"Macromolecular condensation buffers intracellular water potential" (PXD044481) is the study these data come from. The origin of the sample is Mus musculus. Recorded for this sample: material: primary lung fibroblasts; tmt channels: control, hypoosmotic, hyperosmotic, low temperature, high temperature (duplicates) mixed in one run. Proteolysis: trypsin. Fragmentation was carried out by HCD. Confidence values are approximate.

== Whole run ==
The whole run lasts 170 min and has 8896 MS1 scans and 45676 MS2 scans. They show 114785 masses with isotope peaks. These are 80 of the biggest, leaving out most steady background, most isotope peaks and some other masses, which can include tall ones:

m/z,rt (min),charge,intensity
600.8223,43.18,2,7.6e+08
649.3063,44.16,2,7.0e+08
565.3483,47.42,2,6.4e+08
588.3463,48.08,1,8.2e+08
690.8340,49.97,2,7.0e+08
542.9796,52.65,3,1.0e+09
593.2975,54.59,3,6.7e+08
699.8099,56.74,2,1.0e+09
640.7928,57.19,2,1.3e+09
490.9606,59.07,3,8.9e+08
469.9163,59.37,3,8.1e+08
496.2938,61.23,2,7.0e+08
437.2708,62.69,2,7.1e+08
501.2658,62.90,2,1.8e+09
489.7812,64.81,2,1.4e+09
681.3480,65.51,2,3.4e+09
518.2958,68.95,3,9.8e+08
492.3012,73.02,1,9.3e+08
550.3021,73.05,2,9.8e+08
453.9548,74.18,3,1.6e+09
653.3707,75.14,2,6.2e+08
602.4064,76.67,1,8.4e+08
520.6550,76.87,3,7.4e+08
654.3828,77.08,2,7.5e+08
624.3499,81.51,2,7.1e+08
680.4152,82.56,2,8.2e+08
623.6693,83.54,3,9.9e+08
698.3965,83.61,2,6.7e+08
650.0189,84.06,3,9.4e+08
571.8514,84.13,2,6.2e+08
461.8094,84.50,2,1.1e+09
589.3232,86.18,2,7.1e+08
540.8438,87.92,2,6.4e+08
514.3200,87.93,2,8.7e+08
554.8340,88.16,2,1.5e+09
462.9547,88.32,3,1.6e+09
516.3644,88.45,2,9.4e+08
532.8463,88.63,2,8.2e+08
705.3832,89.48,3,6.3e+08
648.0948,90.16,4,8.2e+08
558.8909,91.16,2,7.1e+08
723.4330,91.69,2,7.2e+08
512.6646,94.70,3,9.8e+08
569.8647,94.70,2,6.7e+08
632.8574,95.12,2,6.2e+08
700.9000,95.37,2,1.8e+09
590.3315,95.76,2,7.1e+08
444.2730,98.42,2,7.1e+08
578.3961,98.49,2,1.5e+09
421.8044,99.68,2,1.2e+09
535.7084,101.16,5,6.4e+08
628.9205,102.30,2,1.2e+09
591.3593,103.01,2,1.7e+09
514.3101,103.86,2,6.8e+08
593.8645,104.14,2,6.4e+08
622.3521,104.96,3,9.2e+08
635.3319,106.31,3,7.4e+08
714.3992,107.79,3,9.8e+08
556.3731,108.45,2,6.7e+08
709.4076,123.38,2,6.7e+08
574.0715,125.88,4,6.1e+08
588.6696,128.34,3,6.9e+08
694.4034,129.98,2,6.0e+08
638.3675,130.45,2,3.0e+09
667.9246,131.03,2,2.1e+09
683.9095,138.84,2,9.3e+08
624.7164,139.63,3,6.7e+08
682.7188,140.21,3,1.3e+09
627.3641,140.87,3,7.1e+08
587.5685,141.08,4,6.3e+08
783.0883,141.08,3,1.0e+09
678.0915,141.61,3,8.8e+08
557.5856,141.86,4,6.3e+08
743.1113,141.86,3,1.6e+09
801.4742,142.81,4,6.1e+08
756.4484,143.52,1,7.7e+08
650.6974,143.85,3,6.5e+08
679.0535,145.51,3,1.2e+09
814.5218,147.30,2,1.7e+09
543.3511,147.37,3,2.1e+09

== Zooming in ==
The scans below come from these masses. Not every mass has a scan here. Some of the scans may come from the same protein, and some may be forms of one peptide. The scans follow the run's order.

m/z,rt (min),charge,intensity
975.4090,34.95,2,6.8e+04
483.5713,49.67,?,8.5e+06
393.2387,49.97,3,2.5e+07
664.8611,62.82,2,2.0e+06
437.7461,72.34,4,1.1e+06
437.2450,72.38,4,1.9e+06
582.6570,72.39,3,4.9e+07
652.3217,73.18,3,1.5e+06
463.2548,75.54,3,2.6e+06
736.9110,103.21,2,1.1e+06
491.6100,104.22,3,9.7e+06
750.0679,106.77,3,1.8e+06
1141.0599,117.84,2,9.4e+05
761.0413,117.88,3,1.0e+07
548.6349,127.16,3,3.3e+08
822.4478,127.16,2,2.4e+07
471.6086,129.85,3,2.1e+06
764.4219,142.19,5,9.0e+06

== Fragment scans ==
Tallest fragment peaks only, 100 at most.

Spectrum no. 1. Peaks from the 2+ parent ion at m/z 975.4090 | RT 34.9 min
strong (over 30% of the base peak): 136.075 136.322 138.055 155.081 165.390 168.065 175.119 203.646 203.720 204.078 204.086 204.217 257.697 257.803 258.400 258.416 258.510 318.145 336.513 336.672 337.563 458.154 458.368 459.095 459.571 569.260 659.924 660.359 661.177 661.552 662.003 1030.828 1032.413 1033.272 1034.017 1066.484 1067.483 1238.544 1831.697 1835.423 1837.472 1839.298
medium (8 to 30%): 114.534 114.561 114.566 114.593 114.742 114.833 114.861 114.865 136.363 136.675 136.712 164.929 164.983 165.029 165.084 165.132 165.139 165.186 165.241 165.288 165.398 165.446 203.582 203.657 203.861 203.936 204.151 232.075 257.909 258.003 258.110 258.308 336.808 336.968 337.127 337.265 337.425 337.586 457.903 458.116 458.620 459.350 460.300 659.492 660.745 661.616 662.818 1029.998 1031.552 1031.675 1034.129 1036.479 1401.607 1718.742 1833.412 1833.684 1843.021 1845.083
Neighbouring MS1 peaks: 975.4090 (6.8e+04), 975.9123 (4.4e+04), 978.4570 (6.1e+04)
Identified fragments: none
Proposed sequence: no reliable match

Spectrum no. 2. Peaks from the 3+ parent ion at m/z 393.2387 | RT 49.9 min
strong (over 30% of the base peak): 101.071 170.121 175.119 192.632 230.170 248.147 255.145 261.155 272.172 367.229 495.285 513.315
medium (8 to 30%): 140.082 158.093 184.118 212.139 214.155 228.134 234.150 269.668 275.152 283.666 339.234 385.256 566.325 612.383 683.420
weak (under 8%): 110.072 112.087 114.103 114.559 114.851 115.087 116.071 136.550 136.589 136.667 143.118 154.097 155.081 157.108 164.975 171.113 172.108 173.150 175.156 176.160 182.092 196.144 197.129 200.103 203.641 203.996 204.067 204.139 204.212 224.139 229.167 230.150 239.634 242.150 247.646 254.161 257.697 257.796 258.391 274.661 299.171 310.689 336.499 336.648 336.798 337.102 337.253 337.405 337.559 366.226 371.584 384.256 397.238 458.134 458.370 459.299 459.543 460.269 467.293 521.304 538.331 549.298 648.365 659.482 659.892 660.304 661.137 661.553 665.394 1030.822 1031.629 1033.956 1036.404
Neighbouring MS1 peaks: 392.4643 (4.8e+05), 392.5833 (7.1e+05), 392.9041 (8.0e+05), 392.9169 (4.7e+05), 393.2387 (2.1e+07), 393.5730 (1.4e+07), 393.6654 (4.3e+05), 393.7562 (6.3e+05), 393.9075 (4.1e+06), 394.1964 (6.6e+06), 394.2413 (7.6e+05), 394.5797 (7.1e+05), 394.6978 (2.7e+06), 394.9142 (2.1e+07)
Identified fragments:
175.119 y1
272.172 y2
136.589 y2^2
385.256 y3
513.315 y4
612.383 y5
683.420 y6
367.229 b1
184.118 b1^2
495.285 b2
248.147 b2^2
566.325 b3
283.666 b3^2
665.394 b4
157.108 y1-18
158.093 y1-17
254.161 y2-18
255.145 y2-17
239.634 b2-17^2
549.298 b3-17
274.661 b3-18^2
275.152 b3-17^2
648.365 b4-17
339.234 a1
467.293 a2
538.331 a3
143.118 int. AV-28
171.113 int. AV
172.108 int. QA-28
200.103 int. QA
214.155 int. QL-28
228.134 int. VQ
242.150 int. QL
299.171 int. QAV
101.071 imm(Q)
110.072 imm(H)
112.087 imm(R-17)
230.170 tag ion
Proposed sequence: [+229.1629]-HQAVQLPR - 99%
Source protein: Polypyrimidine tract-binding protein 3 (Ptbp3, Q8BHD7)

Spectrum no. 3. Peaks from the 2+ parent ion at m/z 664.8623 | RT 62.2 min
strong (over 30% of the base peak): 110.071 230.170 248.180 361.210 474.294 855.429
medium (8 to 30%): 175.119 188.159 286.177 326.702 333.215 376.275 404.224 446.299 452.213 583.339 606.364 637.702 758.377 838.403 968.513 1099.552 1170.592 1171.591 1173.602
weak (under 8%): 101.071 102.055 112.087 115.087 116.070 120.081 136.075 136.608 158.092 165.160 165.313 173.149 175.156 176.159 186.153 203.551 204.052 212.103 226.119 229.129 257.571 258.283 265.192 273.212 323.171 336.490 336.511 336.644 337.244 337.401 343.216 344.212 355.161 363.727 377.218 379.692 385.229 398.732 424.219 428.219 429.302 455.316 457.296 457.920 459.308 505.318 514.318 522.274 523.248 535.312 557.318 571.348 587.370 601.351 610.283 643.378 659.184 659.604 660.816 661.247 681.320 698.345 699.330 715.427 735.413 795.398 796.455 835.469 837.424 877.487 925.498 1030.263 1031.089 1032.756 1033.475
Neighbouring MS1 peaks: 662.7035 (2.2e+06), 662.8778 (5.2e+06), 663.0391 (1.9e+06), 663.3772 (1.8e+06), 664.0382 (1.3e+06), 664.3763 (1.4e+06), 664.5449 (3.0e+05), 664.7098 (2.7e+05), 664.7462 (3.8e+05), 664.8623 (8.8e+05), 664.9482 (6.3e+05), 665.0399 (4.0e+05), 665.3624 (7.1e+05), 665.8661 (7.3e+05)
Identified fragments:
175.119 y1
404.224 y4
758.377 y7
379.692 y7^2
855.429 y8
428.219 y8^2
968.513 y9
361.210 b1
474.294 b2
571.348 b3
796.455 b5
925.498 b6
158.092 y1-17
229.129 y2-17
837.424 y8-18
838.403 y8-17
333.215 a1
446.299 a2
323.171 int. PPQ
355.161 int. PQE
452.213 int. PPQE
523.248 int. PPQEA
610.283 int. PPQEAS
101.071 imm(Q)
102.055 imm(E)
112.087 imm(R-17)
230.170 tag ion
Proposed sequence: [+229.1629]-MIPPQEASAR - 99%
Source protein: Exocyst complex component 7 (Exoc7, O35250)

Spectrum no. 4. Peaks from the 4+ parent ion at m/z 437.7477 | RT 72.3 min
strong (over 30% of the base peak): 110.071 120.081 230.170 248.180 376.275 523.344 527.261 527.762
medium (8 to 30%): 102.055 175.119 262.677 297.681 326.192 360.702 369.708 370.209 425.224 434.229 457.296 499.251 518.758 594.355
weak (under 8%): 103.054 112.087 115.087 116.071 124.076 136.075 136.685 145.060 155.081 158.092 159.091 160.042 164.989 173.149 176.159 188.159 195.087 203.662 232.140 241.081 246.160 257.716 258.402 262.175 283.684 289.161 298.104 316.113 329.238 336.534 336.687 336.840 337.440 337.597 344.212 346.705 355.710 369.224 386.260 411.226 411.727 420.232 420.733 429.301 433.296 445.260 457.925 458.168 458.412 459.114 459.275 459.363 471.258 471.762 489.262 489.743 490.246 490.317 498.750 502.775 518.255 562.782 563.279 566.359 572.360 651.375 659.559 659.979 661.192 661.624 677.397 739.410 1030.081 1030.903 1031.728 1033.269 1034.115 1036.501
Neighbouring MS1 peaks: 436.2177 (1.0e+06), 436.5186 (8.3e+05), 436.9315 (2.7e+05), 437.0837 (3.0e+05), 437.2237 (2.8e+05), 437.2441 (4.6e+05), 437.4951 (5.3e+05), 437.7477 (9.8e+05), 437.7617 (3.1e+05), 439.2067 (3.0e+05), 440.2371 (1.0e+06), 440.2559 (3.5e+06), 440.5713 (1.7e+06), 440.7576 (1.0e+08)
Identified fragments:
376.275 y1
523.344 y2
262.175 y2^2
329.238 b1
386.260 b2
457.296 b3
594.355 b4
297.681 b4^2
651.375 b5
326.192 b5^2
369.708 b6^2
434.229 b7^2
498.750 b8^2
527.261 b9^2
562.782 b10^2
360.702 b6-18^2
425.224 b7-18^2
489.743 b8-18^2
518.255 b9-18^2
429.301 a3
566.359 a4
145.060 int. GS
195.087 int. HG
298.104 int. EEG-18
316.113 int. EEG
102.055 imm(E)
110.071 imm(H)
120.081 imm(F)
230.170 tag ion
262.677 y2^2+i
370.209 b6^2+i
490.246 b8-18^2+i
499.251 b8^2+i
518.758 b9-18^2+i
527.762 b9^2+i
563.279 b10^2+i
Proposed sequence: [+229.1629]-VGAHGSEEGAVFK[+229.1629] selected as M+2 - 99%
Source protein: Cytoskeleton-associated protein 4 (Ckap4, Q8BMK4)

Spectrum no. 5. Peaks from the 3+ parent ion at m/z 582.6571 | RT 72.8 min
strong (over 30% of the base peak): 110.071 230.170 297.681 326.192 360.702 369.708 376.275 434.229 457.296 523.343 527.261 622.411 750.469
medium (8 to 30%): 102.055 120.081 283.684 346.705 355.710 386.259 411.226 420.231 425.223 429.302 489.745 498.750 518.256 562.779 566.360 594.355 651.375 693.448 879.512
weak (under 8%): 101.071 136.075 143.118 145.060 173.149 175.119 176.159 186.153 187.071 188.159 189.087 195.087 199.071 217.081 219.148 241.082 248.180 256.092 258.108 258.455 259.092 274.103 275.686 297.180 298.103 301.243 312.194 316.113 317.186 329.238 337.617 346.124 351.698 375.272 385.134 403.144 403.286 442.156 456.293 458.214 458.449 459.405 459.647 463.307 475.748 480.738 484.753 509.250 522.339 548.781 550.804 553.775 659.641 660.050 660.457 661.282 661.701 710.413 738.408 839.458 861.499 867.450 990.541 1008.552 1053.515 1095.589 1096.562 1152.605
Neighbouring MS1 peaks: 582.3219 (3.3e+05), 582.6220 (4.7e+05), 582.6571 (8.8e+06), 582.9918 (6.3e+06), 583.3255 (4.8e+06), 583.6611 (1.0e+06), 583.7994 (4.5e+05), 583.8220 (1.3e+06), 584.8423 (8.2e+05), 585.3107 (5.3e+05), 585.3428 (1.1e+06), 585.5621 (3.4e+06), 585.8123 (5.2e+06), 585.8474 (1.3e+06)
Identified fragments:
376.275 y1
523.343 y2
622.411 y3
693.448 y4
750.469 y5
879.512 y6
1008.552 y7
1095.589 y8
1152.605 y9
329.238 b1
386.259 b2
457.296 b3
594.355 b4
297.681 b4^2
651.375 b5
326.192 b5^2
738.408 b6
369.708 b6^2
867.450 b7
434.229 b7^2
498.750 b8^2
1053.515 b9
527.261 b9^2
562.779 b10^2
861.499 y6-18
990.541 y7-18
317.186 b5-18^2
360.702 b6-18^2
425.223 b7-18^2
489.745 b8-18^2
518.256 b9-18^2
553.775 b10-18^2
301.243 a1
429.302 a3
566.360 a4
710.413 a6
839.458 a7
145.060 int. GS
187.071 int. EG
189.087 int. SE-28
195.087 int. HG
199.071 int. SE-18
217.081 int. SE
241.082 int. EE-18
256.092 int. GSE-18
258.108 int. EGA
259.092 int. EE
274.103 int. GSE
298.103 int. EEG-18
316.113 int. EEG
346.124 int. SEE
403.144 int. GSEE
102.055 imm(E)
110.071 imm(H)
120.081 imm(F)
230.170 tag ion
Proposed sequence: [+229.1629]-VGAHGSEEGAVFK[+229.1629] - 99%
Source protein: Cytoskeleton-associated protein 4 (Ckap4, Q8BMK4)

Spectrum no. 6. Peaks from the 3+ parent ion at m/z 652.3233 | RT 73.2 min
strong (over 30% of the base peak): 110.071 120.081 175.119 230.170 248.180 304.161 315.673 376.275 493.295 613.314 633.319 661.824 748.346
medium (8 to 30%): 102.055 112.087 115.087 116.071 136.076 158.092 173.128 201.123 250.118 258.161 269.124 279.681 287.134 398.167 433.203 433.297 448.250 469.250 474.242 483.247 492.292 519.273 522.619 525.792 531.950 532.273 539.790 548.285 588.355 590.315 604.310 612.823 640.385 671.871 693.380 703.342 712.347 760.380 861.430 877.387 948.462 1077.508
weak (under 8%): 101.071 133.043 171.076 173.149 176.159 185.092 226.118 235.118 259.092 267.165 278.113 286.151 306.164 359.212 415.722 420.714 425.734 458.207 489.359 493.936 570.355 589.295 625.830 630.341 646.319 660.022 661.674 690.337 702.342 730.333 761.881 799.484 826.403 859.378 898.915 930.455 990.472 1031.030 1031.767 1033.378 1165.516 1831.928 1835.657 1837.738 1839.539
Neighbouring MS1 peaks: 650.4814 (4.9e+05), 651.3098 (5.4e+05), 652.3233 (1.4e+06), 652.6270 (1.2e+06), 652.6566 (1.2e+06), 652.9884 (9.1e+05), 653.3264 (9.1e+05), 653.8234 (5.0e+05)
Identified fragments:
175.119 y1
304.161 y2
433.203 y3
532.273 y4
633.319 y5
748.346 y6
877.387 y7
990.472 y8
1077.508 y9
359.212 b1
258.161 b2^2
630.341 b3
315.673 b3^2
483.247 b6^2
539.790 b7^2
604.310 b8^2
661.824 b9^2
712.347 b10^2
761.881 b11^2
826.403 b12^2
158.092 y1-17
286.151 y2-18
287.134 y2-17
730.333 y6-18
859.378 y7-18
613.314 b3-17
760.380 b4-17
861.430 b5-17
948.462 b6-17
474.242 b6-18^2
703.342 b10-18^2
646.319 p-18^3
173.128 int. SL-28
201.123 int. SL
259.092 int. EE
102.055 imm(E)
112.087 imm(R-17)
120.081 imm(F)
230.170 tag ion
Proposed sequence: [+229.1629]-ERDFTSLEN[+0.9840]TVEER - 99%
Source protein: Cytoskeleton-associated protein 4 (Ckap4, Q8BMK4)

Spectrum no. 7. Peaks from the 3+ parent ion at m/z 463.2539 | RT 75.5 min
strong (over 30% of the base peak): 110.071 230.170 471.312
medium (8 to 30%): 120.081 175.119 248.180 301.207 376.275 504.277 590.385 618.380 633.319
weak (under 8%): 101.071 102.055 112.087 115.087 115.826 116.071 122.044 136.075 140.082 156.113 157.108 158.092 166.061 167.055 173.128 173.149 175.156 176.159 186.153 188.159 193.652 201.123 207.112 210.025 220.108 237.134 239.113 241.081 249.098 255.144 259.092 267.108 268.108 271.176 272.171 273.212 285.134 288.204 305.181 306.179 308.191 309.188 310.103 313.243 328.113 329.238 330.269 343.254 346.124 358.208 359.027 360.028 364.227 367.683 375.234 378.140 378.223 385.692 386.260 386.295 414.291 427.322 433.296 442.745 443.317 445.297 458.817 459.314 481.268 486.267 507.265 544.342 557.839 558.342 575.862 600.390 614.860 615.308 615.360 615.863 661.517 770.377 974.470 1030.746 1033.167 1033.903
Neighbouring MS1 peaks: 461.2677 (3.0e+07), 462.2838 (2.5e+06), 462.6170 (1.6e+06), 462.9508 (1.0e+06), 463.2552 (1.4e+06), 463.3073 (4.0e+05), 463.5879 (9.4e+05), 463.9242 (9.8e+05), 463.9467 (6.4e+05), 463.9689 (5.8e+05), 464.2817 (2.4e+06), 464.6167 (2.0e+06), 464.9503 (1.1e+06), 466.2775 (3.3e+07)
Identified fragments:
175.119 y1
288.204 y2
375.234 y3
504.277 y4
633.319 y5
770.377 y6
385.692 y6^2
974.470 y8
301.207 b1
414.291 b2
471.312 b3
618.380 b4
378.223 b5^2
442.745 b6^2
507.265 b7^2
157.108 y1-18
158.092 y1-17
271.176 y2-17
358.208 y3-17
486.267 y4-18
615.308 y5-18
273.212 a1
386.295 a2
443.317 a3
590.385 a4
173.128 int. SL-28
201.123 int. SL
239.113 int. HE-28
241.081 int. EE-18
249.098 int. HE-18
259.092 int. EE
267.108 int. HE
285.134 int. FH
328.113 int. EES-18
346.124 int. EES
102.055 imm(E)
110.071 imm(H)
112.087 imm(R-17)
120.081 imm(F)
230.170 tag ion
Proposed sequence: [+229.1629]-AIGFHEESLR - 99%
Source protein: Rhophilin-2 (Rhpn2, Q8BWR8)

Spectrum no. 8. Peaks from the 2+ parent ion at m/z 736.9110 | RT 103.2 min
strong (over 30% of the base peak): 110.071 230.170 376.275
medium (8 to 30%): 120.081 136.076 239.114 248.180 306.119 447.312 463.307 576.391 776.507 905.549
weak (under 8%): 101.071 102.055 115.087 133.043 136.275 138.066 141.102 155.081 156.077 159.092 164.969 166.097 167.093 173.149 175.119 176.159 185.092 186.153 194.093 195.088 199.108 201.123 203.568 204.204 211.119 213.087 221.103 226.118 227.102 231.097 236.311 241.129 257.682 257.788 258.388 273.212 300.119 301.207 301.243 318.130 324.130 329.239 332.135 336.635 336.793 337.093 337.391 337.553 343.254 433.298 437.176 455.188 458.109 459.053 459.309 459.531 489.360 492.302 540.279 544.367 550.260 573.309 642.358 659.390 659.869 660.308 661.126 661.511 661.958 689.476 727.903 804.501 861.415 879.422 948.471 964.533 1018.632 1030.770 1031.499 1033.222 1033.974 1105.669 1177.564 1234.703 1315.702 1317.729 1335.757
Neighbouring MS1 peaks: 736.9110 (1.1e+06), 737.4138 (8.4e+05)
Identified fragments:
376.275 y1
463.307 y2
576.391 y3
689.476 y4
776.507 y5
905.549 y6
1018.632 y7
1105.669 y8
1234.703 y9
1335.757 y10
239.114 b2
455.188 b4
659.869 y10-17^2
221.103 b2-18
437.176 b4-18
550.260 b5-18
879.422 b8-18
211.119 a2
727.903 p-18^2
201.123 int. SL
213.087 int. TE-18
231.097 int. TE
300.119 int. TES-18
318.130 int. TES
102.055 imm(E)
110.071 imm(H)
230.170 tag ion
Proposed sequence: HTESLESLLSK[+229.1629] - 99%
Source protein: Cytoskeleton-associated protein 4 (Ckap4, Q8BMK4)

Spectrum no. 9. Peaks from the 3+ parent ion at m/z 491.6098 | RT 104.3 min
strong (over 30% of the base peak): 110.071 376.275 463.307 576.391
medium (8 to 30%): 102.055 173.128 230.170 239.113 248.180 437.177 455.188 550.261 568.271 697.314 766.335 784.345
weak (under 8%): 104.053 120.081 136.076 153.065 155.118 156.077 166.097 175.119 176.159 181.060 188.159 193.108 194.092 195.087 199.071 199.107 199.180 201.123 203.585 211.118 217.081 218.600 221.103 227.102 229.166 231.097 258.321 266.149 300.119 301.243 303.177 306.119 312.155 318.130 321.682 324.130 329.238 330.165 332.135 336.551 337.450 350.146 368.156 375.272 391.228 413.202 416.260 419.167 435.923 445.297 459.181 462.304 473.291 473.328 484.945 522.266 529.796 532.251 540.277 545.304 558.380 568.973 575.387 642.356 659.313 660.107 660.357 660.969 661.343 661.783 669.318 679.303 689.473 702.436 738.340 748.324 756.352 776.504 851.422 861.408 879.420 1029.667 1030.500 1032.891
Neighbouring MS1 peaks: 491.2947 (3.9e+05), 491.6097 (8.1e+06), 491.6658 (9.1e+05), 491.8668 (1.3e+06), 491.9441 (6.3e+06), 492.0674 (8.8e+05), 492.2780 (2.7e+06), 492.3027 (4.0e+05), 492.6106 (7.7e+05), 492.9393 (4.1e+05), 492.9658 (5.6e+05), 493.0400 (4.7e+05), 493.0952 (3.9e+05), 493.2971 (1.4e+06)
Same neutral mass as scan 8, at another charge. Recurring here: that scan's b2, b4, y1, y2, y3, y4 and y5.
Identified fragments:
376.275 y1
463.307 y2
576.391 y3
689.473 y4
776.504 y5
239.113 b2
368.156 b3
455.188 b4
568.271 b5
697.314 b6
784.345 b7
445.297 y2-18
558.380 y3-18
221.103 b2-18
350.146 b3-18
437.177 b4-18
550.261 b5-18
679.303 b6-18
766.335 b7-18
879.420 b8-18
540.277 b10-18^2
211.118 a2
669.318 a6
756.352 a7
173.128 int. SL-28
199.071 int. ES-18
201.123 int. SL
217.081 int. ES
231.097 int. TE
300.119 int. TES-18
312.155 int. ESL-18
318.130 int. TES
330.165 int. ESL
102.055 imm(E)
110.071 imm(H)
230.170 tag ion
Proposed sequence: HTESLESLLSK[+229.1629] - 99%
Source protein: Cytoskeleton-associated protein 4 (Ckap4, Q8BMK4)

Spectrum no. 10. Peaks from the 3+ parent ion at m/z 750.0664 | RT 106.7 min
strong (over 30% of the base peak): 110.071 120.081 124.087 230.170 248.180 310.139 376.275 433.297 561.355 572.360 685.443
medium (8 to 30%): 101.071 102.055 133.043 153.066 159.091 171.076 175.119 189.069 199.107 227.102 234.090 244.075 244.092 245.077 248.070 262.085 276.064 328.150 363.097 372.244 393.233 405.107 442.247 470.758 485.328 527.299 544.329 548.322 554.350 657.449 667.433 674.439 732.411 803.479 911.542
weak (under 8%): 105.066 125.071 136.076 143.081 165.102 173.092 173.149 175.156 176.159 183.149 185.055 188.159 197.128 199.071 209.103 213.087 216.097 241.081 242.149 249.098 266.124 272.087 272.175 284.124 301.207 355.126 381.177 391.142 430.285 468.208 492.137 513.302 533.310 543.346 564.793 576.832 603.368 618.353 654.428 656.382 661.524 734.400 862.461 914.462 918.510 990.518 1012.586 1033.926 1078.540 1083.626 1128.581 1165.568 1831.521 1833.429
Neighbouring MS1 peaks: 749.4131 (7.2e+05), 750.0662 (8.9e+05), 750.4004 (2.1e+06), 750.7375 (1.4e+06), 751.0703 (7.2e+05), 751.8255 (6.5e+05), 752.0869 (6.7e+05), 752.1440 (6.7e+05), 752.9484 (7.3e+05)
Identified fragments:
376.275 y1
433.297 y2
561.355 y3
674.439 y4
803.479 y5
918.510 y6
1078.540 y7
1165.568 y8
301.207 b1
372.244 b2
485.328 b3
572.360 b4
685.443 b5
911.542 b7
1012.586 b8
1083.626 b9
543.346 y3-18
544.329 y3-17
554.350 b4-18
667.433 b5-18
657.449 a5
173.092 int. TA
199.107 int. PE-28
227.102 int. PE
242.149 int. IQ
245.077 int. DE
248.070 int. SC[+57.0215]
276.064 int. C[+57.0215]D
310.139 int. PET-18
328.150 int. PET
363.097 int. SC[+57.0215]D
405.107 int. C[+57.0215]DE
492.137 int. SC[+57.0215]DE
101.071 imm(Q)
102.055 imm(E)
133.043 imm(C(cam))
230.170 tag ion
Proposed sequence: [+229.1629]-AALSLPETASC[+57.0215]DEIQGK[+229.1629] - 99%
Source protein: DNA-directed RNA polymerase I subunit RPA1 (Polr1a, O35134)

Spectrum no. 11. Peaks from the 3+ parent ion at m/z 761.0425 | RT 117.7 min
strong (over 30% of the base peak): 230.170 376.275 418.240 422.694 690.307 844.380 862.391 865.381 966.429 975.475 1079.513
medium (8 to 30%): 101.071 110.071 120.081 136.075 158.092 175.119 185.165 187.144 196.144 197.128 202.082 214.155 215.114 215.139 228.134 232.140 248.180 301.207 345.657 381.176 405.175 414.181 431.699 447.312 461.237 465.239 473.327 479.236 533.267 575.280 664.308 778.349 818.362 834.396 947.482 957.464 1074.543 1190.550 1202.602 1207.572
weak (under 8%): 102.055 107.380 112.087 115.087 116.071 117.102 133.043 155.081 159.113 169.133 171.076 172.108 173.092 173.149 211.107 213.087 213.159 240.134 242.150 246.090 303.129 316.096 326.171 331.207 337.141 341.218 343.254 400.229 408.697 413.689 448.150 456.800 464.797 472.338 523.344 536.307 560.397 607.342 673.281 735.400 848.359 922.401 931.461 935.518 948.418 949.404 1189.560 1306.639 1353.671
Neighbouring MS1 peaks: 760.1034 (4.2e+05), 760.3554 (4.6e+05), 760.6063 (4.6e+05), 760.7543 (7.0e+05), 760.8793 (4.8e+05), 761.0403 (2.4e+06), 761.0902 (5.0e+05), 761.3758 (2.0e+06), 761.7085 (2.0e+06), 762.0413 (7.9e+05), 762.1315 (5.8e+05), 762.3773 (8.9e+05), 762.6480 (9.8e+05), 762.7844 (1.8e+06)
Identified fragments:
175.119 y1
232.140 y2
331.207 y3
418.240 y4
533.267 y5
664.308 y6
778.349 y7
865.381 y8
966.429 y9
1079.513 y10
1207.572 y11
1306.639 y12
301.207 b1
461.237 b2
575.280 b3
690.307 b4
862.391 b6
975.475 b7
1074.543 b8
1202.602 b9
158.092 y1-17
215.114 y2-17
400.229 y4-18
848.359 y8-17
948.418 y9-18
949.404 y9-17
1189.560 y11-18
1190.550 y11-17
673.281 b4-17
844.380 b6-18
957.464 b7-18
834.396 a6
947.482 a7
155.081 int. AT-18
173.092 int. AT
185.165 int. LV-28
187.144 int. TL-28
197.128 int. TL-18
202.082 int. SN
213.159 int. LV
214.155 int. QI-28
215.139 int. TL
228.134 int. VQ
242.150 int. QI
246.090 int. NM
303.129 int. TSN
341.218 int. LVQ
448.150 int. SNMD
101.071 imm(Q)
112.087 imm(R-17)
133.043 imm(C(cam))
230.170 tag ion
Proposed sequence: [+229.1629]-AC[+57.0215]NDATLVQITSNMDSVGR - 99%
Source protein: Guanine nucleotide-binding protein subunit beta-4 (Gnb4, P29387)

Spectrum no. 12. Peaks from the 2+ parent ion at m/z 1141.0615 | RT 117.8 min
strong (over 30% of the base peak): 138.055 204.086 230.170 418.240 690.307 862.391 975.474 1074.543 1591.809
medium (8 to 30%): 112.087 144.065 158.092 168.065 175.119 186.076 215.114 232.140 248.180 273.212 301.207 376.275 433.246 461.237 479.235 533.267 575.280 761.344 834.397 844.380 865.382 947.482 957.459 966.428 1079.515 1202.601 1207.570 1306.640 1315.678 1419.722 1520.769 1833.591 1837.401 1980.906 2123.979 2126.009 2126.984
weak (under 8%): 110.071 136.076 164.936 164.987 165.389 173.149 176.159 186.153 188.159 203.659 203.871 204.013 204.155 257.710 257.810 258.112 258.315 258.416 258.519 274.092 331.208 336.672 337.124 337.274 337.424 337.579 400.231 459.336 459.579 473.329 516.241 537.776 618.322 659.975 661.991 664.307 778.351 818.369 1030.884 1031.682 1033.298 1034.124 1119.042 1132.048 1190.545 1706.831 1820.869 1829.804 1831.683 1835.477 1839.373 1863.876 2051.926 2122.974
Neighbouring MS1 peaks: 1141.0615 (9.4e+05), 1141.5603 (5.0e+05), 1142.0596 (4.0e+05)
The same neutral mass as scan 11, in a different charge state and at about the same time. The peaks in common include scan 11's y5, y6, y7, y8, y9, y10, y11 and y12.
Identified fragments:
175.119 y1
232.140 y2
331.208 y3
418.240 y4
533.267 y5
664.307 y6
778.351 y7
865.382 y8
966.428 y9
1079.515 y10
1207.570 y11
1306.640 y12
1419.722 y13
1520.769 y14
1591.809 y15
1706.831 y16
1820.869 y17
1980.906 y18
301.207 b1
461.237 b2
575.280 b3
690.307 b4
761.344 b5
862.391 b6
975.474 b7
1074.543 b8
1202.601 b9
1315.678 b10
1863.876 b15
158.092 y1-17
215.114 y2-17
400.231 y4-18
516.241 y5-17
1190.545 y11-17
844.380 b6-18
957.459 b7-18
273.212 a1
433.246 a2
834.397 a6
947.482 a7
1132.048 p-18^2
112.087 imm(R-17)
230.170 tag ion
Proposed sequence: [+229.1629]-AC[+57.0215]NDATLVQITSNMDSVGR - 99%
Source protein: Guanine nucleotide-binding protein subunit beta-4 (Gnb4, P29387)

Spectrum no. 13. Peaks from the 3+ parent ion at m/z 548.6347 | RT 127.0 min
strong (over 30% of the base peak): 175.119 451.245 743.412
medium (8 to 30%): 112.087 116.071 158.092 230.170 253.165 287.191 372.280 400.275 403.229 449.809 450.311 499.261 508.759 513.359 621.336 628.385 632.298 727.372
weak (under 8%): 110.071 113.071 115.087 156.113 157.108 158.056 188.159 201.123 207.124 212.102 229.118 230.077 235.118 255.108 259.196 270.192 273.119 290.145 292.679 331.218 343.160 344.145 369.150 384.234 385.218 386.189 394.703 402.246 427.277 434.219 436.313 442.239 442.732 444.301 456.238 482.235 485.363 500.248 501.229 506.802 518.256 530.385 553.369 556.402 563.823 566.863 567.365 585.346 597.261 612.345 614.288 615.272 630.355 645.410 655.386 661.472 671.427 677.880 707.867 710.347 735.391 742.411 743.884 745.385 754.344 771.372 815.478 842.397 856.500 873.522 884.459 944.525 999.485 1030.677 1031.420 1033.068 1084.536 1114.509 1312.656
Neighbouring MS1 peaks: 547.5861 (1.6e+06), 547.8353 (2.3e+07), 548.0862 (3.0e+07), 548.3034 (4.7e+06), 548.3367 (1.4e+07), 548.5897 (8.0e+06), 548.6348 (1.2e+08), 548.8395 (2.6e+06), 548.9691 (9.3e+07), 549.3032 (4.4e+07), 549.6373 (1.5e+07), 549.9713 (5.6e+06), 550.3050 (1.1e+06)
Identified fragments:
175.119 y1
290.145 y2
403.229 y3
518.256 y4
632.298 y5
394.703 y6^2
451.245 y7^2
508.759 y8^2
287.191 b1
400.275 b2
513.359 b3
628.385 b4
743.412 b5
856.500 b6
506.802 b7^2
563.823 b8^2
621.336 b9^2
677.880 b10^2
735.391 b11^2
157.108 y1-18
158.092 y1-17
273.119 y2-17
385.218 y3-18
500.248 y4-18
501.229 y4-17
614.288 y5-18
615.272 y5-17
771.372 y6-17
386.189 y6-17^2
884.459 y7-17
442.239 y7-18^2
442.732 y7-17^2
999.485 y8-17
1114.509 y9-17
259.196 a1
372.280 a2
485.363 a3
201.123 int. LD-28
229.118 int. LD
230.077 int. ND
270.192 int. LR
343.160 int. NDL
344.145 int. LDD
384.234 int. LRN
499.261 int. DLRN
112.087 imm(R-17)
230.170 tag ion
Proposed sequence: [+229.1629]-GLLDDLRNDLDR - 99%
Source protein: Cytoskeleton-associated protein 4 (Ckap4, Q8BMK4)

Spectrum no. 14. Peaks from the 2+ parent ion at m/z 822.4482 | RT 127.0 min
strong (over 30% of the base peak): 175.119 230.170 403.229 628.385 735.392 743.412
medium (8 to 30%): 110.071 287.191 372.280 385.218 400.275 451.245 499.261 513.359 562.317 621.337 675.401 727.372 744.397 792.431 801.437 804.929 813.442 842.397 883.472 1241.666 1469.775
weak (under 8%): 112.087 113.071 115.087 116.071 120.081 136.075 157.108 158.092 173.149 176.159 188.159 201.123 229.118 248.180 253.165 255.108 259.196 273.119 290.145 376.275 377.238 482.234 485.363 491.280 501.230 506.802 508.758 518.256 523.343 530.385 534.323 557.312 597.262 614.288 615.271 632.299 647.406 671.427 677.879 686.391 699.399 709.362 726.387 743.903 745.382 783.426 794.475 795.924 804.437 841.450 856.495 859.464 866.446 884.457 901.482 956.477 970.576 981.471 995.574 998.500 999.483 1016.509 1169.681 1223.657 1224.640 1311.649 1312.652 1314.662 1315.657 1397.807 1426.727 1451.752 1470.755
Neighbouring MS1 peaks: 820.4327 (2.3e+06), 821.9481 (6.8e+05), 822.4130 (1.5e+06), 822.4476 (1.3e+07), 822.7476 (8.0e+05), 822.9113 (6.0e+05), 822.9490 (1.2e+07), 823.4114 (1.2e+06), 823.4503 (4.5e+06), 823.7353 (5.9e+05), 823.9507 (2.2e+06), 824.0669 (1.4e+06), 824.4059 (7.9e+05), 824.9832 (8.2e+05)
The same neutral mass as scan 13, in a different charge state and at about the same time. Recurring here: that scan's b11^2, y1, y2, y3, y4, y5, y7^2 and y8^2.
Identified fragments:
175.119 y1
290.145 y2
403.229 y3
518.256 y4
632.299 y5
901.482 y7
451.245 y7^2
1016.509 y8
508.758 y8^2
287.191 b1
400.275 b2
513.359 b3
628.385 b4
743.412 b5
856.495 b6
506.802 b7^2
1241.666 b9
621.337 b9^2
677.879 b10^2
1469.775 b11
735.392 b11^2
157.108 y1-18
158.092 y1-17
273.119 y2-17
385.218 y3-18
501.230 y4-17
614.288 y5-18
615.271 y5-17
883.472 y7-18
884.457 y7-17
998.500 y8-18
999.483 y8-17
995.574 b7-17
1223.657 b9-18
1224.640 b9-17
726.387 b11-18^2
259.196 a1
372.280 a2
485.363 a3
813.442 p-18^2
201.123 int. LD-28
229.118 int. LD
499.261 int. DLRN
112.087 imm(R-17)
230.170 tag ion
Proposed sequence: [+229.1629]-GLLDDLRNDLDR - 99%
Source protein: Cytoskeleton-associated protein 4 (Ckap4, Q8BMK4)

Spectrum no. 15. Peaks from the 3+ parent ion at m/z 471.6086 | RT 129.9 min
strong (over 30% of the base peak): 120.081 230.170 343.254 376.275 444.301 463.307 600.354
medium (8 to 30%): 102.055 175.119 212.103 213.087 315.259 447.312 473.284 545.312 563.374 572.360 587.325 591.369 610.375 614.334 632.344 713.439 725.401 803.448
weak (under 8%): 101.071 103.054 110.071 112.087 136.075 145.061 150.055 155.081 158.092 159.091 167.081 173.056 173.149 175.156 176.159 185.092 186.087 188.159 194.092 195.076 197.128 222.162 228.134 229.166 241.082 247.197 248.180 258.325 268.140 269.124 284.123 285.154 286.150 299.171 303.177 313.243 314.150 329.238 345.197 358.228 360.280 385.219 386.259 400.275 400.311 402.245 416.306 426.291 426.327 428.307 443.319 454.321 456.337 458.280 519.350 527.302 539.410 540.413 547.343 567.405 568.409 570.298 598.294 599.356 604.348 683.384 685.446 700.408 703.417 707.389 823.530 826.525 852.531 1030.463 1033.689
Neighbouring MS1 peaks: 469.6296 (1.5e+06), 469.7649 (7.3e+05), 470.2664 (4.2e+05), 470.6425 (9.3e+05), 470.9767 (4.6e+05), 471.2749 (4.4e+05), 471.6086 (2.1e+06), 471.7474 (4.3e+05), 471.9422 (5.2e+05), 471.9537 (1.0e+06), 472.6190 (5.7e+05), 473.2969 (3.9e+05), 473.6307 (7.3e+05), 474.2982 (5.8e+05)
Identified fragments:
376.275 y1
463.307 y2
610.375 y3
725.401 y4
343.254 b1
444.301 b2
591.369 b3
803.448 b5
707.389 y4-18
426.291 b2-18
315.259 a1
416.306 a2
563.374 a3
185.092 int. PD-28
213.087 int. PD
120.081 imm(F)
230.170 tag ion
Proposed sequence: [+229.1629]-ITFPDFSK[+229.1629] - 99%
Source protein: Rhophilin-2 (Rhpn2, Q8BWR8)
Probably co-isolated: [+229.1629]-IQELINAVQR/3 at m/z 471.62, with y1 175.119, y2 303.177, y3 402.245, y4 473.284, y5 587.325, b3 600.354, y6 700.408, b4 713.439, b5 826.525

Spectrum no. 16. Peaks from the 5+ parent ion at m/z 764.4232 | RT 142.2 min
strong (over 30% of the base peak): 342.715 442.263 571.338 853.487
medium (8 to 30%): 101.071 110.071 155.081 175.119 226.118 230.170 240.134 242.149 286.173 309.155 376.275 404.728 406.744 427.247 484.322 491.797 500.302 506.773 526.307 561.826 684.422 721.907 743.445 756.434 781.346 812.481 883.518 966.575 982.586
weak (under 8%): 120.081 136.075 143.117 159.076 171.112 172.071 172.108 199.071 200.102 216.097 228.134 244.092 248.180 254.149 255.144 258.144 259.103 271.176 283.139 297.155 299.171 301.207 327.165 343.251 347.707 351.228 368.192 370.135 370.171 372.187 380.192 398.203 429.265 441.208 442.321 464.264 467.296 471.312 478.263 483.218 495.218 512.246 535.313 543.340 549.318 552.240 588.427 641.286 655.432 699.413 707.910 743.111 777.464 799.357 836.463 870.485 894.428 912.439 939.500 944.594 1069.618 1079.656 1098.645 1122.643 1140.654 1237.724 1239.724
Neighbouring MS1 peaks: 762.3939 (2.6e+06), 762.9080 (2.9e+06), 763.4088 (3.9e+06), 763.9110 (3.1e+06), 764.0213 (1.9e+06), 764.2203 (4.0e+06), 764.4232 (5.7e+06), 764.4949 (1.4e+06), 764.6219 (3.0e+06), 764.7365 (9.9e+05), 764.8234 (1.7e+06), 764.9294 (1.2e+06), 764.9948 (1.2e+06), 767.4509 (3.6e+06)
Identified fragments:
175.119 y1
484.322 y4
699.413 y6
756.434 y7
853.487 y8
427.247 y8^2
966.575 y9
1079.656 y10
1237.724 y12
939.500 y19^2
301.207 b1
429.265 b2
500.302 b3
571.338 b4
684.422 b5
812.481 b6
883.518 b7
982.586 b8
1069.618 b9
1140.654 b10
1239.724 b11
271.176 y2-17
467.296 y4-17
836.463 y8-17
1122.643 b10-18
143.117 int. AV-28
155.081 int. PG
159.076 int. SA
171.112 int. AV
172.071 int. GN
172.108 int. QA-28
200.102 int. QA
216.097 int. QS
226.118 int. PGA
228.134 int. VQ
240.134 int. AVS-18
242.149 int. LQ
244.092 int. NE
258.144 int. AVS
259.103 int. SGN
283.139 int. PGQ
299.171 int. QAV
327.165 int. PGAT
370.171 int. PGQS
372.187 int. VQSG
398.203 int. PGATA
512.246 int. PGATAN
101.071 imm(Q)
230.170 tag ion
Proposed sequence: [+229.1629]-AQAALQAVSAVQSGNLSLPGATANEGTLLPGQSPVLR selected as M+2 - 95%
Source protein: Polypyrimidine tract-binding protein 3 (Ptbp3, Q8BHD7)

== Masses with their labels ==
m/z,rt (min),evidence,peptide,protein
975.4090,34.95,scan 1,no label,-
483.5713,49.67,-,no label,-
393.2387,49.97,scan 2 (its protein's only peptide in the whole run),[+229.1629]-HQAVQLPR,Ptbp3 (rests on one peptide)
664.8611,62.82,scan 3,[+229.1629]-MIPPQEASAR,Exoc7
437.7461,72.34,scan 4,[+229.1629]-VGAHGSEEGAVFK[+229.1629] selected as M+2,Ckap4
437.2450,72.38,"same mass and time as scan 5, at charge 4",[+229.1629]-VGAHGSEEGAVFK[+229.1629],Ckap4
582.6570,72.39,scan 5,[+229.1629]-VGAHGSEEGAVFK[+229.1629],Ckap4
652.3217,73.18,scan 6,[+229.1629]-ERDFTSLEN[+0.9840]TVEER,Ckap4
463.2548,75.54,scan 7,[+229.1629]-AIGFHEESLR,Rhpn2
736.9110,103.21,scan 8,HTESLESLLSK[+229.1629],Ckap4
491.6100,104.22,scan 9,HTESLESLLSK[+229.1629],Ckap4
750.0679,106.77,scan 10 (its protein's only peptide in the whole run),[+229.1629]-AALSLPETASC[+57.0215]DEIQGK[+229.1629],Polr1a (rests on one peptide)
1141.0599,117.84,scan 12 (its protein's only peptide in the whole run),[+229.1629]-AC[+57.0215]NDATLVQITSNMDSVGR,Gnb4 (rests on one peptide)
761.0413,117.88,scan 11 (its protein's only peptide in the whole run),[+229.1629]-AC[+57.0215]NDATLVQITSNMDSVGR,Gnb4 (rests on one peptide)
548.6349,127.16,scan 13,[+229.1629]-GLLDDLRNDLDR,Ckap4
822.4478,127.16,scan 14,[+229.1629]-GLLDDLRNDLDR,Ckap4
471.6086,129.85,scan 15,[+229.1629]-ITFPDFSK[+229.1629],Rhpn2
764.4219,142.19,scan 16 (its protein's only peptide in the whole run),[+229.1629]-AQAALQAVSAVQSGNLSLPGATANEGTLLPGQSPVLR selected as M+2,Ptbp3 (rests on one peptide)

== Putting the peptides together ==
- Scans 2 and 16: 2 peptides of Polypyrimidine tract-binding protein 3 (Ptbp3, Q8BHD7). These scans cover residues 118-154 and 403-410 of its 523 residues.
- Scans 4, 5, 6, 8, 9, 13 and 14: 4 peptides of Cytoskeleton-associated protein 4 (Ckap4, Q8BMK4). These scans cover residues 206-219, 362-374, 410-420 and 552-563 of its 575 residues.
- Scans 7 and 15: 2 peptides of Rhophilin-2 (Rhpn2, Q8BWR8). These scans cover residues 416-425 and 482-489 of its 686 residues.